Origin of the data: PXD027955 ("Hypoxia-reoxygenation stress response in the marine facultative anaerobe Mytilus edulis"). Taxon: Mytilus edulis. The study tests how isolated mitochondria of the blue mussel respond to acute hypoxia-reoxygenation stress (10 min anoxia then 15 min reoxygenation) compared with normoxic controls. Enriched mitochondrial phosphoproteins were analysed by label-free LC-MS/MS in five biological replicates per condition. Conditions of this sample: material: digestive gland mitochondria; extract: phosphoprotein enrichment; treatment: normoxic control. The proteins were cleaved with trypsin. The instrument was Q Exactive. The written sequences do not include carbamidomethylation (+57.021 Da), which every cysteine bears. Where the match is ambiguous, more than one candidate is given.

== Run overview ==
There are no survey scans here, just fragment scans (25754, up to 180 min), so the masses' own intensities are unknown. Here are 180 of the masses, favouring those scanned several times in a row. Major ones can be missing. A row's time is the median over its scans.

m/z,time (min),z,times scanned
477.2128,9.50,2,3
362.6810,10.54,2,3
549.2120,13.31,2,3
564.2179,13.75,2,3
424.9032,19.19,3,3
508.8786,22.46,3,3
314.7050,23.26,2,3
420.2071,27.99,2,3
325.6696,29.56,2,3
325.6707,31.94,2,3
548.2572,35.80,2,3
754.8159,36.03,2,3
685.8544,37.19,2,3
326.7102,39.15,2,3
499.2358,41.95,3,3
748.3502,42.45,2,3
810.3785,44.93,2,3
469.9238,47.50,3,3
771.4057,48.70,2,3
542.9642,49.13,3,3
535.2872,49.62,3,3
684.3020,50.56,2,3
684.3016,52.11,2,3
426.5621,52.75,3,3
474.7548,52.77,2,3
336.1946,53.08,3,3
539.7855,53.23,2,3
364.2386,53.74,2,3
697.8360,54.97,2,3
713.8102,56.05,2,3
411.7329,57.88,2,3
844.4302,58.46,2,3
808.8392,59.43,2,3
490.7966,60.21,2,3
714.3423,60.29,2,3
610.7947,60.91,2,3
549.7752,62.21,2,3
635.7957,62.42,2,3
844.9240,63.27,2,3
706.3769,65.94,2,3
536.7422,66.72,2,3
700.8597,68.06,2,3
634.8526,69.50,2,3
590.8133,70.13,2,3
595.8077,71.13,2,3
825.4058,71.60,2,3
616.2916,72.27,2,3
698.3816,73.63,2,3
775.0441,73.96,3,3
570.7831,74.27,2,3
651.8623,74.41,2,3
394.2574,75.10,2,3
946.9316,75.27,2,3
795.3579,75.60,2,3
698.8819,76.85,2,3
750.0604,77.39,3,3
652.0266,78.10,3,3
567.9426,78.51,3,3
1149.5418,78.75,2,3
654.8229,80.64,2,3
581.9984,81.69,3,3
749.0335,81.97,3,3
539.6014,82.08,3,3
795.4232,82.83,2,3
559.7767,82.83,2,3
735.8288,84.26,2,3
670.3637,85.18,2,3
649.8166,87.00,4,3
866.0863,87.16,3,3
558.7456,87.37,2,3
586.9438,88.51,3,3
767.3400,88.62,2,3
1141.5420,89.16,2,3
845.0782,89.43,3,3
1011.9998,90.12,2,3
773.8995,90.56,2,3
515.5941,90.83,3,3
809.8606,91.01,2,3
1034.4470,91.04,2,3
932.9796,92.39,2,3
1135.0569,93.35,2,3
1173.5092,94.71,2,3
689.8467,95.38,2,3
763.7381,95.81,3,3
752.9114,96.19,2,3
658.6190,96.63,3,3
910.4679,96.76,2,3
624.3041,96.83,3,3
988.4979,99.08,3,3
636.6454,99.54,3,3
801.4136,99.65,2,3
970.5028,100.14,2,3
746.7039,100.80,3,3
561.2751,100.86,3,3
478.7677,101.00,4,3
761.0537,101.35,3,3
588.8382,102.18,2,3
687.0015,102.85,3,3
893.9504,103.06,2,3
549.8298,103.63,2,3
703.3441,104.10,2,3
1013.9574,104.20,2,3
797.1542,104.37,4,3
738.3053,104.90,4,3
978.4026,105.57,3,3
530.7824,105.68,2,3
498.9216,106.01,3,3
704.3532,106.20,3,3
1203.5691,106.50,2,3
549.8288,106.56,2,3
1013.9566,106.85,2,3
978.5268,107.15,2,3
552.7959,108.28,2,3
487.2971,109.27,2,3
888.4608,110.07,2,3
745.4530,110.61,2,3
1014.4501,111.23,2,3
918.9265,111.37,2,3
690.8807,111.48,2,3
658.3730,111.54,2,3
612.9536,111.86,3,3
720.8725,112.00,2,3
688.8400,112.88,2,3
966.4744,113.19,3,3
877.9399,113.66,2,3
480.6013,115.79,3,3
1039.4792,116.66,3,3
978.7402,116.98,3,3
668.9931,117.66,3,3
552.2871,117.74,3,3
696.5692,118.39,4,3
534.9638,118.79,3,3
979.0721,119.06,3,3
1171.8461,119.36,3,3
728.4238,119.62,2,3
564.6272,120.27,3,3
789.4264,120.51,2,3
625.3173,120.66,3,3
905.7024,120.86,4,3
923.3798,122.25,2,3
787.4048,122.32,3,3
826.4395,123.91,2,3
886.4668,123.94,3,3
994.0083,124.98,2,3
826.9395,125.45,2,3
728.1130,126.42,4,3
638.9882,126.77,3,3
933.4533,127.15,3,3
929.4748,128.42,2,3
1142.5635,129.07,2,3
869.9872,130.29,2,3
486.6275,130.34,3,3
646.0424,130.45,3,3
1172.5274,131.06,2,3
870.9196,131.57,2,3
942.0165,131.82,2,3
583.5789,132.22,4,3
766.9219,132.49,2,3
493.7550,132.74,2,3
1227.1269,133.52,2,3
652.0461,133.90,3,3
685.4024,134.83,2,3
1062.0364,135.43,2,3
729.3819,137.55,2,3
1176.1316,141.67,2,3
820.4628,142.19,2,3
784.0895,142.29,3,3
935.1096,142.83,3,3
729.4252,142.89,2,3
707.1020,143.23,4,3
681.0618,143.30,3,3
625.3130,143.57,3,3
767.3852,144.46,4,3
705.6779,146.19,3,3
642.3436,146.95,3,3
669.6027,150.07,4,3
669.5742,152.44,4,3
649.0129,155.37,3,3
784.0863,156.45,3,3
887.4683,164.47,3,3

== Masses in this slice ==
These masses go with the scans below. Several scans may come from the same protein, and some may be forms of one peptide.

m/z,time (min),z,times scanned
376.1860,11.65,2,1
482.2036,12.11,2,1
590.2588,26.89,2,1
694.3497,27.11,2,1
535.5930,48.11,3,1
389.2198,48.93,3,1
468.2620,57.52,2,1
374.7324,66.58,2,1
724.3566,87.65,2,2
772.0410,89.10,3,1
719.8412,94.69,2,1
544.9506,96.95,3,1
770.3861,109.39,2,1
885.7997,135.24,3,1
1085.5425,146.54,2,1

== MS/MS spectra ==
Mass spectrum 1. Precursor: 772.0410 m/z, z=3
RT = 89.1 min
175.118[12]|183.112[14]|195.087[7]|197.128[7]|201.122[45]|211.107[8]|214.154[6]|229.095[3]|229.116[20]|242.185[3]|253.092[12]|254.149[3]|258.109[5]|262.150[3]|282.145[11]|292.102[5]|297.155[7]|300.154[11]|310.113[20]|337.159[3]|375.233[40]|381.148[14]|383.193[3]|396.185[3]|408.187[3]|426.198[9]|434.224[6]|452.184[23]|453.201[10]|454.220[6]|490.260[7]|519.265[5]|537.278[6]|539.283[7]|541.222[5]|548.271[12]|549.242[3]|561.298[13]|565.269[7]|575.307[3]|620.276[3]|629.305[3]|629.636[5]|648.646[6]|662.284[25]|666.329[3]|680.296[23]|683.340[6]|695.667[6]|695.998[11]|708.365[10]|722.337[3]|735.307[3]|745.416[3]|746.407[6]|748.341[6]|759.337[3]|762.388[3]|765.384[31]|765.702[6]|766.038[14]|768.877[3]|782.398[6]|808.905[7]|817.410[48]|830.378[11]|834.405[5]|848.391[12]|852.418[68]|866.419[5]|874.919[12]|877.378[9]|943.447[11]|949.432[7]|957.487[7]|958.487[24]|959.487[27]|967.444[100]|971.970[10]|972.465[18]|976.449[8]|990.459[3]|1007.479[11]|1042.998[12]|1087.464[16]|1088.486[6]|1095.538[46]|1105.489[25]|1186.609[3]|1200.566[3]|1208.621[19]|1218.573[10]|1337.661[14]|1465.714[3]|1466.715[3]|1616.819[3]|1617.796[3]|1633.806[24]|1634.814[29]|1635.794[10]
Peak annotations:
175.118 y1
195.087 int. GH
201.122 a2
211.107 b2-H2O
229.116 b2
242.185 int. LK
253.092 int. HD
258.109 int. QE
262.150 y2
282.145 b3-H2O
297.155 int. PAQ
300.154 b3
310.113 int. GHD
337.159 int. AAGH
375.233 y3
381.148 int. AGHD
383.193 y7++
426.198 int. PAQE
490.260 y4
537.278 a6
539.283 int. PAQEL
548.271 y10++
561.298 y5
565.269 b6
662.284 b7-H2O
680.296 b7
695.667 y20+++
695.998 y20+++ isotope
708.365 y6
722.337 b14-H2O++
759.337 b8-H2O
765.384 y7
765.702 precursor-H2O+++
766.038 precursor-H2O+++ isotope
768.877 y14++
817.410 y15++
830.378 b9-H2O
834.405 y8-H2O
848.391 b9
852.418 y8
874.919 y16++
943.447 y17++
949.432 y9-H2O
967.444 y9
971.970 y18++
972.465 y18++ isotope
976.449 b10
1007.479 y19++
1042.998 y20++
1087.464 b11-H2O
1095.538 y10
1105.489 b11
1200.566 b12-H2O
1208.621 y11
1218.573 b12
1337.661 y12
1465.714 y13
1466.715 y13 isotope
1633.806 y15
1634.814 y15 isotope
Call: EVAAGHDPAQELKDSGFADLSR via the M+1 peak (very strong)

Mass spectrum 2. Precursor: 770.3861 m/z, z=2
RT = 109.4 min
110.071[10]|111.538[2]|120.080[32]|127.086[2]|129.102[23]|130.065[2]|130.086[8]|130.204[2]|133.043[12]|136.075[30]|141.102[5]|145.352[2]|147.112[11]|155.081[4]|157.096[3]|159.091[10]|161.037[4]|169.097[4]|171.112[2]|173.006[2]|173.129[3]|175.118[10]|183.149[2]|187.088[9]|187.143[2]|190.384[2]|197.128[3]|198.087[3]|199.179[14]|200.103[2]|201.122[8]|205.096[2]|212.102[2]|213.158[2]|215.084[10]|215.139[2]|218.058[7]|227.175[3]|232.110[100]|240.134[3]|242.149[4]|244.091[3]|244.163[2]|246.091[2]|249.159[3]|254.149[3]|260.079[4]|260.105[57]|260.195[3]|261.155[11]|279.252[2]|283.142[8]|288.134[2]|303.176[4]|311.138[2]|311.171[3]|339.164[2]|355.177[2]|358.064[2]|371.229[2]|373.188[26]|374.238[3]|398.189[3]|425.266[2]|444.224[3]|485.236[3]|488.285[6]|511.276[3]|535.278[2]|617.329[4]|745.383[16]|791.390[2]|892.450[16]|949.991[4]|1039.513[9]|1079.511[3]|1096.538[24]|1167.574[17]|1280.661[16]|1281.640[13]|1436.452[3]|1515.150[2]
Peak annotations:
120.080 imm F
129.102 y1-H2O
130.086 y1-NH3
133.043 a1
147.112 y1
205.096 int. GF
213.158 int. VL
232.110 a2
242.149 int. LAG
244.091 int. EN
260.105 b2
261.155 y2
355.177 b3-H2O
373.188 b3
374.238 y3
444.224 b4
488.285 y4
617.329 y5
745.383 y7
892.450 y8
1039.513 y9
1079.511 y10-NH3
1096.538 y10
1167.574 y11
1280.661 y12
Call: CVLAGFFGAENLNK (very strong)

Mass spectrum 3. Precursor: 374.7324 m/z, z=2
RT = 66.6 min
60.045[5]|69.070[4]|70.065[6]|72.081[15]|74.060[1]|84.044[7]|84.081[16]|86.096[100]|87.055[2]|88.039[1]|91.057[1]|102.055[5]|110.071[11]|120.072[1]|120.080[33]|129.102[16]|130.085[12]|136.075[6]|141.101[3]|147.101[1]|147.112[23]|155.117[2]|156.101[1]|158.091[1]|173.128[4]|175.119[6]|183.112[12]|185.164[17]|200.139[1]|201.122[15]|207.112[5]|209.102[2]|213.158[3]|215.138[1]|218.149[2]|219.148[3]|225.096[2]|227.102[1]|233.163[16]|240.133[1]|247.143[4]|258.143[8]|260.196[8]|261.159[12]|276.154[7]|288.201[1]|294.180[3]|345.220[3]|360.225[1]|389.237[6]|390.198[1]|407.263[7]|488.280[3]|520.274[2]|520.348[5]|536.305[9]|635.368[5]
Peak annotations: none made
Call: unknown

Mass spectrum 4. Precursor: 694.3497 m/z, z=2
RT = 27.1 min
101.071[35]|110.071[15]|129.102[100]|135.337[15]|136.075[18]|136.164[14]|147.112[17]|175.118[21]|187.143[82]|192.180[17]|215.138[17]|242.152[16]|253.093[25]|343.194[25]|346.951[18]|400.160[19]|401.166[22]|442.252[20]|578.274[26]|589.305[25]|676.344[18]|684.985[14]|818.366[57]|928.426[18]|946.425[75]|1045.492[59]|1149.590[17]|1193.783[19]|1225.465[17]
Peak annotations:
101.071 imm Q
175.118 y1
187.143 a2
215.138 b2
343.194 b3
578.274 y10-H2O++
589.305 y5
818.366 y7
928.426 y8-H2O
946.425 y8
1045.492 y9
Call: TLQVQNDQASQR (very strong)

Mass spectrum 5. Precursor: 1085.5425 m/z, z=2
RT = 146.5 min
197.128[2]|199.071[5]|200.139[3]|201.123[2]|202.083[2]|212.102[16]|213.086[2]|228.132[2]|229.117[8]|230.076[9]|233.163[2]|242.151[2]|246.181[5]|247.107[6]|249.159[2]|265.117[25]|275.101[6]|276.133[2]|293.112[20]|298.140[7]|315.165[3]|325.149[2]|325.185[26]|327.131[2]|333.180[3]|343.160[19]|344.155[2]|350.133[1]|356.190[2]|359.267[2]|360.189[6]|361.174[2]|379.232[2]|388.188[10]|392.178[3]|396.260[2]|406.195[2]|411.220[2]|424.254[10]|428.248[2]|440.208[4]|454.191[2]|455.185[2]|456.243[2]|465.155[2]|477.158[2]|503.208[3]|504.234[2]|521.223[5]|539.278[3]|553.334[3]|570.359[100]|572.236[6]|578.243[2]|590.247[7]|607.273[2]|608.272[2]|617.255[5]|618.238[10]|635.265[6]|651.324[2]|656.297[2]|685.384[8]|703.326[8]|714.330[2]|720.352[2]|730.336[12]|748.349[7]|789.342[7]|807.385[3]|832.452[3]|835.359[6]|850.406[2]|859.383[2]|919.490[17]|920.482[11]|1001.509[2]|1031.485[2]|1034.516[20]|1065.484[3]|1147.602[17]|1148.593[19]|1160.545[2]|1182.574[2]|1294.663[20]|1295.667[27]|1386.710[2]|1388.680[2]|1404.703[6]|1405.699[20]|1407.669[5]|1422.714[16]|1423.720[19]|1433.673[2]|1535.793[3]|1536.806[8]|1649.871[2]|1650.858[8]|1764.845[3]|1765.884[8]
Peak annotations:
200.139 int. NI-CO
201.123 int. ID-CO
202.083 int. DN-CO
212.102 int. PN
213.086 int. DP
228.132 int. NI
229.117 int. ID
230.076 int. DN
242.151 int. IQ
246.181 y2
265.117 a2
275.101 b2-H2O
276.133 int. QF
293.112 b2
325.185 int. PNL
327.131 int. DPN
343.160 int. IDN
350.133 int. DSF
356.190 int. NIQ
359.267 y3
388.188 b3-H2O
392.178 int. YID
406.195 b3
424.254 int. PNLV
456.243 int. IDNI
503.208 b4-H2O
521.223 b4
553.334 y5-NH3
570.359 y5
607.273 a5
617.255 b5-H2O
618.238 b5-NH3
635.265 b5
685.384 y6
720.352 a6
730.336 b6-H2O
748.349 b6
832.452 y7
859.383 b7-NH3
919.490 y8
1034.516 y9
1147.602 y10
1294.663 y11
1295.667 y11 isotope
1404.703 y12-H2O
1405.699 y12-NH3
1422.714 y12
1423.720 y12 isotope
1535.793 y13
1649.871 y14
1764.845 y15
Call: EYIDNIQFLDSFDPNLVK (very strong)

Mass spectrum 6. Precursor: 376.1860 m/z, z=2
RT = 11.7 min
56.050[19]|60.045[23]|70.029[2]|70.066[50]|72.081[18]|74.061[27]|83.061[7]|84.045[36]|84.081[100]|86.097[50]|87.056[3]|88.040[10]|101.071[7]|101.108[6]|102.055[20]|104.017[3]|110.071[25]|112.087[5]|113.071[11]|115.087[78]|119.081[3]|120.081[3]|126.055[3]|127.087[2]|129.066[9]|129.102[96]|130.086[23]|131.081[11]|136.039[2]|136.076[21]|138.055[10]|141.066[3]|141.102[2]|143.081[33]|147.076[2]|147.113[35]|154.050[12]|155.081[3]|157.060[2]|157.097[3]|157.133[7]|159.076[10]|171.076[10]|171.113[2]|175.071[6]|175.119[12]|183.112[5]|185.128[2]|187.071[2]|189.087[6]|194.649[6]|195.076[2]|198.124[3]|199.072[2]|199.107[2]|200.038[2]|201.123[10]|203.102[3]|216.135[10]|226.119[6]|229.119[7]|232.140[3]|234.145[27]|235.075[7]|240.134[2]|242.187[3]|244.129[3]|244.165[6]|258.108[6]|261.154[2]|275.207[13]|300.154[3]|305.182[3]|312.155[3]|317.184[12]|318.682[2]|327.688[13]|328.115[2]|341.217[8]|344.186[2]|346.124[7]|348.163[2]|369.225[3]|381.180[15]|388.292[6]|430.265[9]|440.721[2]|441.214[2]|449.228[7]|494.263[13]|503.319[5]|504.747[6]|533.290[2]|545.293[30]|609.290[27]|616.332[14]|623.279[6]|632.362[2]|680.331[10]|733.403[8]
Peak annotations:
60.045 imm S
84.081 imm K-NH3
86.097 imm L/I
88.040 imm D
101.108 imm K
115.087 a2
129.102 y1-H2O
130.086 y1-NH3
143.081 b2
147.113 y1
216.135 y2-H2O
234.145 y2
258.108 b3
300.154 int. ADL
317.184 y3-CH4SO
344.186 precursor-CH4SO++
381.180 y3
430.265 y4-CH4SO
494.263 y4
545.293 y5-CH4SO
609.290 y5
616.332 y6-CH4SO
680.331 y6
Call: AADLM(+15.99)SK (very strong)

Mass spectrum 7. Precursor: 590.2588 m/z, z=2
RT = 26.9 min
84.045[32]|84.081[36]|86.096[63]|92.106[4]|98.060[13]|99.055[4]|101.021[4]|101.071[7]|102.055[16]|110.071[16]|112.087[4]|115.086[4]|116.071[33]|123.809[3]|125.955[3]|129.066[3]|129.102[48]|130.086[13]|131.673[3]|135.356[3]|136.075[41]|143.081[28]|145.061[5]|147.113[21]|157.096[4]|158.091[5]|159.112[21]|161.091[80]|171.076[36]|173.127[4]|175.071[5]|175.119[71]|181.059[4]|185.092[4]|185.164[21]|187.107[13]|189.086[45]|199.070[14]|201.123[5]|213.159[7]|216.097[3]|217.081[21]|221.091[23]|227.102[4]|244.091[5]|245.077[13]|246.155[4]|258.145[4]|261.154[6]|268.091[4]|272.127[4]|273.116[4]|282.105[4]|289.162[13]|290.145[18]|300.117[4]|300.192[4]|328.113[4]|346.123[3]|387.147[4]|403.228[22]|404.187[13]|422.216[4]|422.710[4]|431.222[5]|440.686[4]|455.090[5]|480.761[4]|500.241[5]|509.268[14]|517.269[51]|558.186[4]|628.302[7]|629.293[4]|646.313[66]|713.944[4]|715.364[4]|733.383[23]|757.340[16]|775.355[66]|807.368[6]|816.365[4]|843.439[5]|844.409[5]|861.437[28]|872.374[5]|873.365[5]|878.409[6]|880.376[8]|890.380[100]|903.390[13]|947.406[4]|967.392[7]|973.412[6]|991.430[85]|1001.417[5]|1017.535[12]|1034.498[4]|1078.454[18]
Peak annotations:
84.045 imm E-H2O
86.096 imm L/I
102.055 imm E
112.087 imm R-NH3
158.091 y1-NH3
161.091 a2
171.076 b2-H2O
175.119 y1
189.086 b2
199.070 int. TD-H2O
216.097 int. EN-CO
217.081 int. TD
244.091 int. EN
245.077 int. DE
273.116 y2-NH3
290.145 y2
328.113 int. TDE-H2O
346.123 int. TDE
387.147 b4-H2O
403.228 y3
500.241 y4-NH3
517.269 y4
628.302 y5-H2O
646.313 y5
757.340 y6-H2O
775.355 y6
973.412 y8-H2O
991.430 y8
1078.454 y9
Call: TSTDEENLDR (very strong)

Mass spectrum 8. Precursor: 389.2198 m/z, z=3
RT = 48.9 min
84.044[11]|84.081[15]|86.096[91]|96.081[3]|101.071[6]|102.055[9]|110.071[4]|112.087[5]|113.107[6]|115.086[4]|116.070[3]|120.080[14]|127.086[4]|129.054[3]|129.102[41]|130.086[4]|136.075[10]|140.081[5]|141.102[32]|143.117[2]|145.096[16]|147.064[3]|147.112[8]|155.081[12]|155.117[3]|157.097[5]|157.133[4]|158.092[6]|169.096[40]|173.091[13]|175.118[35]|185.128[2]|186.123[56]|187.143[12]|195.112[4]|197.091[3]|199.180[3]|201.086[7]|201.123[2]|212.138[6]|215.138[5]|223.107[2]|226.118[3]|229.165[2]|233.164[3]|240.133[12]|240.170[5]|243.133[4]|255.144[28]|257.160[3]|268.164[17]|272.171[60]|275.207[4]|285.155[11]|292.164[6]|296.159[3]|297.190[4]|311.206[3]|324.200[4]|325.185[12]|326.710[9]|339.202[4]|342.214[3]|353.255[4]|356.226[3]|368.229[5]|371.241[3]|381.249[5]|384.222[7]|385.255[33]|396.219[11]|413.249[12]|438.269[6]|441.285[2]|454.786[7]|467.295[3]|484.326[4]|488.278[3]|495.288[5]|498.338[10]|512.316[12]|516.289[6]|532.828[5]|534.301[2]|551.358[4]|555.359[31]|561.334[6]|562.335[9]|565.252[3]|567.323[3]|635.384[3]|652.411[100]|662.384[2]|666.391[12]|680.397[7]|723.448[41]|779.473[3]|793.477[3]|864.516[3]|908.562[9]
Peak annotations:
84.044 imm E-H2O
84.081 imm K-NH3
86.096 imm L/I
102.055 imm E
129.102 y1-H2O
130.086 y1-NH3
136.075 imm Y
145.096 a2
147.112 y1
155.081 b2-H2O
173.091 b2
275.207 y2
438.269 y3
488.278 y8-H2O++
551.358 y4
662.384 y5-H2O
680.397 y5
793.477 y6
864.516 y7
Call: TAEALELYKK (very strong)

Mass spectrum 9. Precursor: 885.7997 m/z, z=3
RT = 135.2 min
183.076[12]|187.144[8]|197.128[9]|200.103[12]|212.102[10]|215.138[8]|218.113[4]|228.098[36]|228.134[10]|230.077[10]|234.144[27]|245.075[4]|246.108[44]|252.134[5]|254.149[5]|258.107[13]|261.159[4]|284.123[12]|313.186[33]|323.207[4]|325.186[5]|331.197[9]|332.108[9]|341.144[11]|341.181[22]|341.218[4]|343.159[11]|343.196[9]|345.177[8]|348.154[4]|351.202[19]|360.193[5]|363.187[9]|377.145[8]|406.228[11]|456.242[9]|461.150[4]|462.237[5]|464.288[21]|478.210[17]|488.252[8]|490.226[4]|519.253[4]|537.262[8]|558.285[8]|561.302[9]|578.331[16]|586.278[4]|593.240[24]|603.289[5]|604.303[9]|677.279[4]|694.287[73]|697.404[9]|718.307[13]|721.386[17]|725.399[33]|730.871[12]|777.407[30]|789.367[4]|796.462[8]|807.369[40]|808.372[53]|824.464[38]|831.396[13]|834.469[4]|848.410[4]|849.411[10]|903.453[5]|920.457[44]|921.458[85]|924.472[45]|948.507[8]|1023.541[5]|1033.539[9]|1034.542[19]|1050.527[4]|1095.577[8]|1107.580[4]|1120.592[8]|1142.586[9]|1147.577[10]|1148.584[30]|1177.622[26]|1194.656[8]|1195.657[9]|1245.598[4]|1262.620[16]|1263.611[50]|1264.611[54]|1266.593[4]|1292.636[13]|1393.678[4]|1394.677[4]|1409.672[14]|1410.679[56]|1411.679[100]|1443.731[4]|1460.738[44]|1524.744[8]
Peak annotations:
183.076 b2-H2O
234.144 y2
258.107 b3
406.228 y4
604.303 b7-H2O
721.386 b8
730.871 y15++
777.407 y8
834.469 b9
924.472 y9
948.507 b10
1023.541 y10
1095.577 b11
1120.592 y11
1142.586 y23++
1177.622 y12
1194.656 b12
1195.657 b12 isotope
1292.636 y13
1443.731 y15-NH3
1460.738 y15
Call: EAGLPPGVINFVPADGPVFGNTVTASK via the M+1 peak (very strong)

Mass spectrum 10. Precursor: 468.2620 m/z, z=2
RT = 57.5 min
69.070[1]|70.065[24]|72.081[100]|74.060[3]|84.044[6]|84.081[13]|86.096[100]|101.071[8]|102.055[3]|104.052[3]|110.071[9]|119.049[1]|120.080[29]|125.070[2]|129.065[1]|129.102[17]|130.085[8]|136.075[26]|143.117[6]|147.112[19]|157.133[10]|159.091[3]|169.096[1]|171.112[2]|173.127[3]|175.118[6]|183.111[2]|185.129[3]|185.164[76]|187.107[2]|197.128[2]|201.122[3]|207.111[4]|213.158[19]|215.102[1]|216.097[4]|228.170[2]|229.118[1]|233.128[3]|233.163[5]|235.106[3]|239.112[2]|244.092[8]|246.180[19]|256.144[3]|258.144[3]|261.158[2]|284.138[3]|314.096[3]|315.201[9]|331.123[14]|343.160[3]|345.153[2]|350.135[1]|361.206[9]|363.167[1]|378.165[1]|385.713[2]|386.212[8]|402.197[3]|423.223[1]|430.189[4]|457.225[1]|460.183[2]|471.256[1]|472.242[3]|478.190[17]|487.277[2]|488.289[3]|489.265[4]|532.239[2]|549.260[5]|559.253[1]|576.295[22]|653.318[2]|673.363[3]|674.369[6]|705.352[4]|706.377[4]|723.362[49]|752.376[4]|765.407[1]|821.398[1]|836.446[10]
Peak annotations:
72.081 imm V
84.044 imm Q-NH3
84.081 imm K-NH3
86.096 imm L/I
101.071 imm Q
120.080 imm F
129.102 y1-H2O
130.085 y1-NH3
147.112 y1
185.164 a2
187.107 int. DV-CO
207.111 int. FS-CO
213.158 b2
215.102 int. DV
216.097 int. SQ
228.170 y2-H2O
233.163 int. LF-CO
235.106 int. FS
244.092 int. QD
246.180 y2
261.158 int. LF
331.123 int. SQD
343.160 int. QDV
345.153 int. FSQ-H2O
361.206 y3
363.167 int. FSQ
430.189 int. SQDV
471.256 y4-H2O
478.190 int. FSQD
489.265 y4
576.295 y5
705.352 y6-H2O
723.362 y6
836.446 y7
Call: VLFSQDVK (very strong)

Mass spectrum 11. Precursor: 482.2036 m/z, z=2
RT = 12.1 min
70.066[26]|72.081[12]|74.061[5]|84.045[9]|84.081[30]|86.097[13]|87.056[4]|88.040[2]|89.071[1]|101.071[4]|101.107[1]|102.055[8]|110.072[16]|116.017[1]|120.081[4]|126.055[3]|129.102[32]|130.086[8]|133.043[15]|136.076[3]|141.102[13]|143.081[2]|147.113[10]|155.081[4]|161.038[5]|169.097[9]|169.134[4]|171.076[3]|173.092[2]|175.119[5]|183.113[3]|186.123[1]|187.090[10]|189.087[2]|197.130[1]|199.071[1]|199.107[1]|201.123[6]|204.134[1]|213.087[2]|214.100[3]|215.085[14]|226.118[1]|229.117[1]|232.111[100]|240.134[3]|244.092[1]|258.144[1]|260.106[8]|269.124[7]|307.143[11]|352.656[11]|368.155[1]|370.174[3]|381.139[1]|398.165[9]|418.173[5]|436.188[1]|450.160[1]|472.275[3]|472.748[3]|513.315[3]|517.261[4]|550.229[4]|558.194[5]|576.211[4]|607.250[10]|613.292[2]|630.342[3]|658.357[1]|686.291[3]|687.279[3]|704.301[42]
Peak annotations:
70.066 imm P
72.081 imm V
84.045 imm E-H2O
84.081 imm K-NH3
87.056 imm N
101.107 imm K
102.055 imm E
129.102 y1-H2O
130.086 y1-NH3
133.043 a1
147.113 y1
155.081 int. PG
169.134 int. VP-CO
197.130 int. VP
232.111 a2
244.092 int. NE
260.106 b2
269.124 int. PGN
307.143 y2
352.656 y6++
398.165 int. PGNE
418.173 y3-H2O
436.188 y3
550.229 y4
558.194 int. PGNEC
607.250 y5
686.291 y6-H2O
687.279 y6-NH3
704.301 y6
Call: CVPGNECK (very strong)

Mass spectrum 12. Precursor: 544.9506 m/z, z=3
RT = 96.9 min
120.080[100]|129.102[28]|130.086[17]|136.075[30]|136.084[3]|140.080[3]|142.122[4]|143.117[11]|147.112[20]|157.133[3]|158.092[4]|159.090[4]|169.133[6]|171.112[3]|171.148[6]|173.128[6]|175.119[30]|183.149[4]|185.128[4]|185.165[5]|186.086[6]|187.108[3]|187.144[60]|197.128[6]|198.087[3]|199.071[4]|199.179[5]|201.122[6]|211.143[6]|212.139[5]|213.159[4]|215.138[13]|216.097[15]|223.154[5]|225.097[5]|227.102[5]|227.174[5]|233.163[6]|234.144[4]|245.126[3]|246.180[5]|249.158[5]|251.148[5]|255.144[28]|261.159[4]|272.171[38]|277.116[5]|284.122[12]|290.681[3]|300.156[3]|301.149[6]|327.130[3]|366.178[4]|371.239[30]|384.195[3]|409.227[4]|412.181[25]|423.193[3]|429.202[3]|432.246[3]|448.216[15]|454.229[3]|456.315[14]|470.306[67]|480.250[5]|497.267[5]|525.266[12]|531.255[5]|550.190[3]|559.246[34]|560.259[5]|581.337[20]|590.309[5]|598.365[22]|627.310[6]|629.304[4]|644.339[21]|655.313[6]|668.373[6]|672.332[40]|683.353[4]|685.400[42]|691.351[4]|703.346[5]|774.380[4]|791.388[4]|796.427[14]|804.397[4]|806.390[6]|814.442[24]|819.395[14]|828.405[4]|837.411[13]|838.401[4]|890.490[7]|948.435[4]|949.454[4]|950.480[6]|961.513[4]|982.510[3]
Peak annotations:
120.080 imm F
158.092 y1-NH3
169.133 int. VP-CO
175.119 y1
186.086 int. GQ
197.128 int. VP
198.087 int. SQ-H2O
216.097 int. SQ
227.102 int. PE
233.163 int. IF-CO
245.126 b2
255.144 y2-NH3
261.159 int. IF
272.171 y2
277.116 int. FE
284.122 int. PEG
371.239 y3
412.181 int. PEGQ
470.306 y4
525.266 int. PEGQI
531.255 a5
559.246 b5
581.337 y5-NH3
598.365 y5
644.339 a6
655.313 b6-NH3
668.373 y6-NH3
672.332 b6
685.400 y6
796.427 y7-H2O
814.442 y7
819.395 b7
948.435 b8
961.513 y8
Call: FPEGQIFESQVVPR (very strong)

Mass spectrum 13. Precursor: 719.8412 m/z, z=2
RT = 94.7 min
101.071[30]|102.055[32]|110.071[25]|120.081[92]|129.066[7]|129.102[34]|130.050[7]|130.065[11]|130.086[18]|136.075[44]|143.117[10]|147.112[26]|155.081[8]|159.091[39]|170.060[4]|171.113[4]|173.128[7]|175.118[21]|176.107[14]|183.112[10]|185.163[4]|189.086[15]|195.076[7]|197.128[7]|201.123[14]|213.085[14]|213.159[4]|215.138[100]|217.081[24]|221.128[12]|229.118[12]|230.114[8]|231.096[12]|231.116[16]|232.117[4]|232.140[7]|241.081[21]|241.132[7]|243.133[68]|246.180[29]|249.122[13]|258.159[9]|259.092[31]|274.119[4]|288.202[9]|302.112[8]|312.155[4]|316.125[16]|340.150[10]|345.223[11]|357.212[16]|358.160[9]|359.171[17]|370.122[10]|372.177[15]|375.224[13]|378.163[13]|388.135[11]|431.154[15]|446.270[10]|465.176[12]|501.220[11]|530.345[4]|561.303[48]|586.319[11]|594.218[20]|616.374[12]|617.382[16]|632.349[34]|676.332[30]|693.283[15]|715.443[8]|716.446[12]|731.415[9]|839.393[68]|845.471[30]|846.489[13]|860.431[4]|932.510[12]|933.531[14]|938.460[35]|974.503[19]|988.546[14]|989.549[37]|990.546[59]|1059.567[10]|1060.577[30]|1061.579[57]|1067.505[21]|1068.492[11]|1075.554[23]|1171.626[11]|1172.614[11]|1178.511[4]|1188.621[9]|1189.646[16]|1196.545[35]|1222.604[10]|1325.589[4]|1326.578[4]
Peak annotations:
102.055 imm E
129.102 y1-H2O
130.086 y1-NH3
136.075 imm Y
147.112 y1
159.091 imm W
215.138 a2
243.133 b2
246.180 y2
340.150 int. EEV-H2O
357.212 y3-H2O
358.160 int. EEV
370.122 int. EEE-H2O
372.177 b3
375.224 y3
378.163 int. VYD
388.135 int. EEE
431.154 int. DWE
465.176 int. YDW
501.220 b4
561.303 y4
594.218 int. YDWE
676.332 y5
839.393 y6
938.460 y7
1067.505 y8
1196.545 y9
1325.589 y10
Call: LEEEVYDWEVK (very strong)

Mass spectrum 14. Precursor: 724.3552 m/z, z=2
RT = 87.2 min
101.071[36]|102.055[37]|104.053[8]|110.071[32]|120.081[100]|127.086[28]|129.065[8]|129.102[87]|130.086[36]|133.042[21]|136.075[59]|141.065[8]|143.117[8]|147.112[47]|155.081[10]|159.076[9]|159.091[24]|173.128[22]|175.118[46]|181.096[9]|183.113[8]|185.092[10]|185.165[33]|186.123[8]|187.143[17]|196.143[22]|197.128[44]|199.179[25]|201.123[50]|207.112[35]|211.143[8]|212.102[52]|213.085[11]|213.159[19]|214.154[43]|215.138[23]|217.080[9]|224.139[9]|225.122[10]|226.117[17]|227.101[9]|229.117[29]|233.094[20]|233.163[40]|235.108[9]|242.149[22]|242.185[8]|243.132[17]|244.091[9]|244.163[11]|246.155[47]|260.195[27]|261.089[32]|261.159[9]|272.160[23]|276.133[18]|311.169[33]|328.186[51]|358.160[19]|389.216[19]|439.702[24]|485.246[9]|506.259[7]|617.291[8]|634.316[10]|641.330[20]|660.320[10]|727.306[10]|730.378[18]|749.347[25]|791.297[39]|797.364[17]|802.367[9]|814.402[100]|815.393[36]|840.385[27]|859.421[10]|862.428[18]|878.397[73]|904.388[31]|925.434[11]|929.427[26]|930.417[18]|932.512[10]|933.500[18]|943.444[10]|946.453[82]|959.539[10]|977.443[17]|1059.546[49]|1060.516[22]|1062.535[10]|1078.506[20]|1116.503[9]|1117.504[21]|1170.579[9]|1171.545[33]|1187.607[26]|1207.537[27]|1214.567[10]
Peak annotations:
102.055 imm E
104.053 imm M
129.102 y1-H2O
130.086 y1-NH3
147.112 y1
244.091 b2
617.291 y5-NH3
634.316 y5
730.378 y6-NH3
797.364 b7-NH3
814.402 b7
862.428 y7
977.443 y8
1170.579 b10
1187.607 y10-NH3
Call: NEVKDDINEIMK (weak); alternatively LETIQNDMQDLK (very weak)
More than one peptide fits the precursor and some of the fragments.
Likely also present: QLETDLDQMDIK (2+, m/z 724.85): b2 242.149, y2 260.195, y4 506.259, y6 749.347, y9 1078.506, y10 1207.537

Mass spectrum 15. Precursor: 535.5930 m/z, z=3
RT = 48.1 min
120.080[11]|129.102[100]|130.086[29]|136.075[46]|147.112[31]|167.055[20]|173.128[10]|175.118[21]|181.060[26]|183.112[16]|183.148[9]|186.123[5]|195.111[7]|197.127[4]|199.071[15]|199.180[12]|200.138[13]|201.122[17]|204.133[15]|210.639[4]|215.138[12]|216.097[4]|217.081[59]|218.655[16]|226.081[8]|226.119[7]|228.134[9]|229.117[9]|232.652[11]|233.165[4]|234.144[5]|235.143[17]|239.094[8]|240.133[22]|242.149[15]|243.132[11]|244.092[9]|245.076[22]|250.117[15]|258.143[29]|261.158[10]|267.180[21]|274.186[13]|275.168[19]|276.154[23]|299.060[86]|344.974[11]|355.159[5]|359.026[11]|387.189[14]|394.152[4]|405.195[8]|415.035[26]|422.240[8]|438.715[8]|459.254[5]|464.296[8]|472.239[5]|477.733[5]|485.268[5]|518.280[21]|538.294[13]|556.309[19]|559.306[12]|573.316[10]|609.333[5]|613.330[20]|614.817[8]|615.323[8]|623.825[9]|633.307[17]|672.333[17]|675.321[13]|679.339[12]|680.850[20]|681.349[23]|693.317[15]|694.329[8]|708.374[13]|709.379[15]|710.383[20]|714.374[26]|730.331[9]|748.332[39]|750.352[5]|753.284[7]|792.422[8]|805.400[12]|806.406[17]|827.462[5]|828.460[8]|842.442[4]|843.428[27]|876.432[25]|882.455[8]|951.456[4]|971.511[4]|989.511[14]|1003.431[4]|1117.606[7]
Peak annotations:
129.102 y1-H2O
130.086 y1-NH3
147.112 y1
217.081 a2
245.076 b2
258.143 y2-H2O
276.154 y2
387.189 y3-H2O
405.195 y3
438.715 y7++
472.239 int. LKDD
477.733 b8-H2O++
485.268 int. NEKL
518.280 y4
559.306 y9++
614.817 y10-H2O++
615.323 y10-H2O++ isotope
623.825 y10++
633.307 y5
672.333 y11-NH3++
680.850 y11++
681.349 y11++ isotope
748.332 y6
876.432 y7
989.511 y8
1117.606 y9
Call: DENEKLKDDLEEK (very strong)
Likely also present: GAILTGPPGTGK (2+, m/z 534.81): y2 204.133, b3 242.149, y5 459.254, y6 556.309, y7 613.330, y8 714.374, y9 827.462

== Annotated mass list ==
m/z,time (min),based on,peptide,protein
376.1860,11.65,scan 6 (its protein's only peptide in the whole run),AADLM(+15.99)SK,Multifunctional fusion protein (A0A8S3R7Q7) (rests on one peptide)
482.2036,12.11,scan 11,CVPGNECK,Ig-like domain-containing protein (A0A8S3TW36)
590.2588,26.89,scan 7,TSTDEENLDR,Tropomyosin (A0A8S3V3P1)
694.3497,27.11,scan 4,TLQVQNDQASQR,Tropomyosin (A0A8S3V3P1)
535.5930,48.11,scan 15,DENEKLKDDLEEK,Tropomyosin (A0A8S3V3P1)
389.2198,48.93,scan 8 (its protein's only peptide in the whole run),TAEALELYKK,VPS4 (A0A8S3QQH7) (rests on one peptide)
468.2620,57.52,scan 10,VLFSQDVK,Ig-like domain-containing protein (A0A8S3TW36)
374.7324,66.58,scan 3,not assigned,-
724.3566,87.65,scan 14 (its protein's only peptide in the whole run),NEVKDDINEIMK (only a guess),"PIK3CA_B_D (A0A8S3S1P2), if the peptide is right (rests on one peptide)"
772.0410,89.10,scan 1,EVAAGHDPAQELKDSGFADLSR via the M+1 peak,Ig-like domain-containing protein (A0A8S3TW36)
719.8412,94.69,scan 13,LEEEVYDWEVK,Uncharacterized protein (A0A8S3QTW6)
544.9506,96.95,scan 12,FPEGQIFESQVVPR,Ig-like domain-containing protein (A0A8S3TW36)
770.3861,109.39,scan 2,CVLAGFFGAENLNK,ACP6 (A0A8S3SM56)
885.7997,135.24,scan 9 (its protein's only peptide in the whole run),EAGLPPGVINFVPADGPVFGNTVTASK via the M+1 peak,Multifunctional fusion protein (A0A8S3R7Q7) (rests on one peptide)
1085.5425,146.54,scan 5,EYIDNIQFLDSFDPNLVK,ACP6 (A0A8S3SM56)

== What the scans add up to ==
- Scans 1, 10, 11 and 12: 4 peptides of Ig-like domain-containing protein (MEDL_46738, A0A8S3TW36). These scans cover residues 149-156, 235-242, 328-341 and 605-626 of its 685 residues.
- Scans 2 and 5: 2 peptides of ACP6 (MEDL_33245, A0A8S3SM56). These scans cover residues 146-163 and 178-191 of its 459 residues.
- Scans 4, 7 and 15: 3 peptides of Tropomyosin (MEDL_61074, A0A8S3V3P1). These scans cover residues 22-34, 101-110 and 216-227 of its 294 residues.
- Scans 6 and 9: 2 peptides of Multifunctional fusion protein (MEDL_18359, A0A8S3R7Q7). These scans cover residues 137-143 and 259-285 of its 570 residues.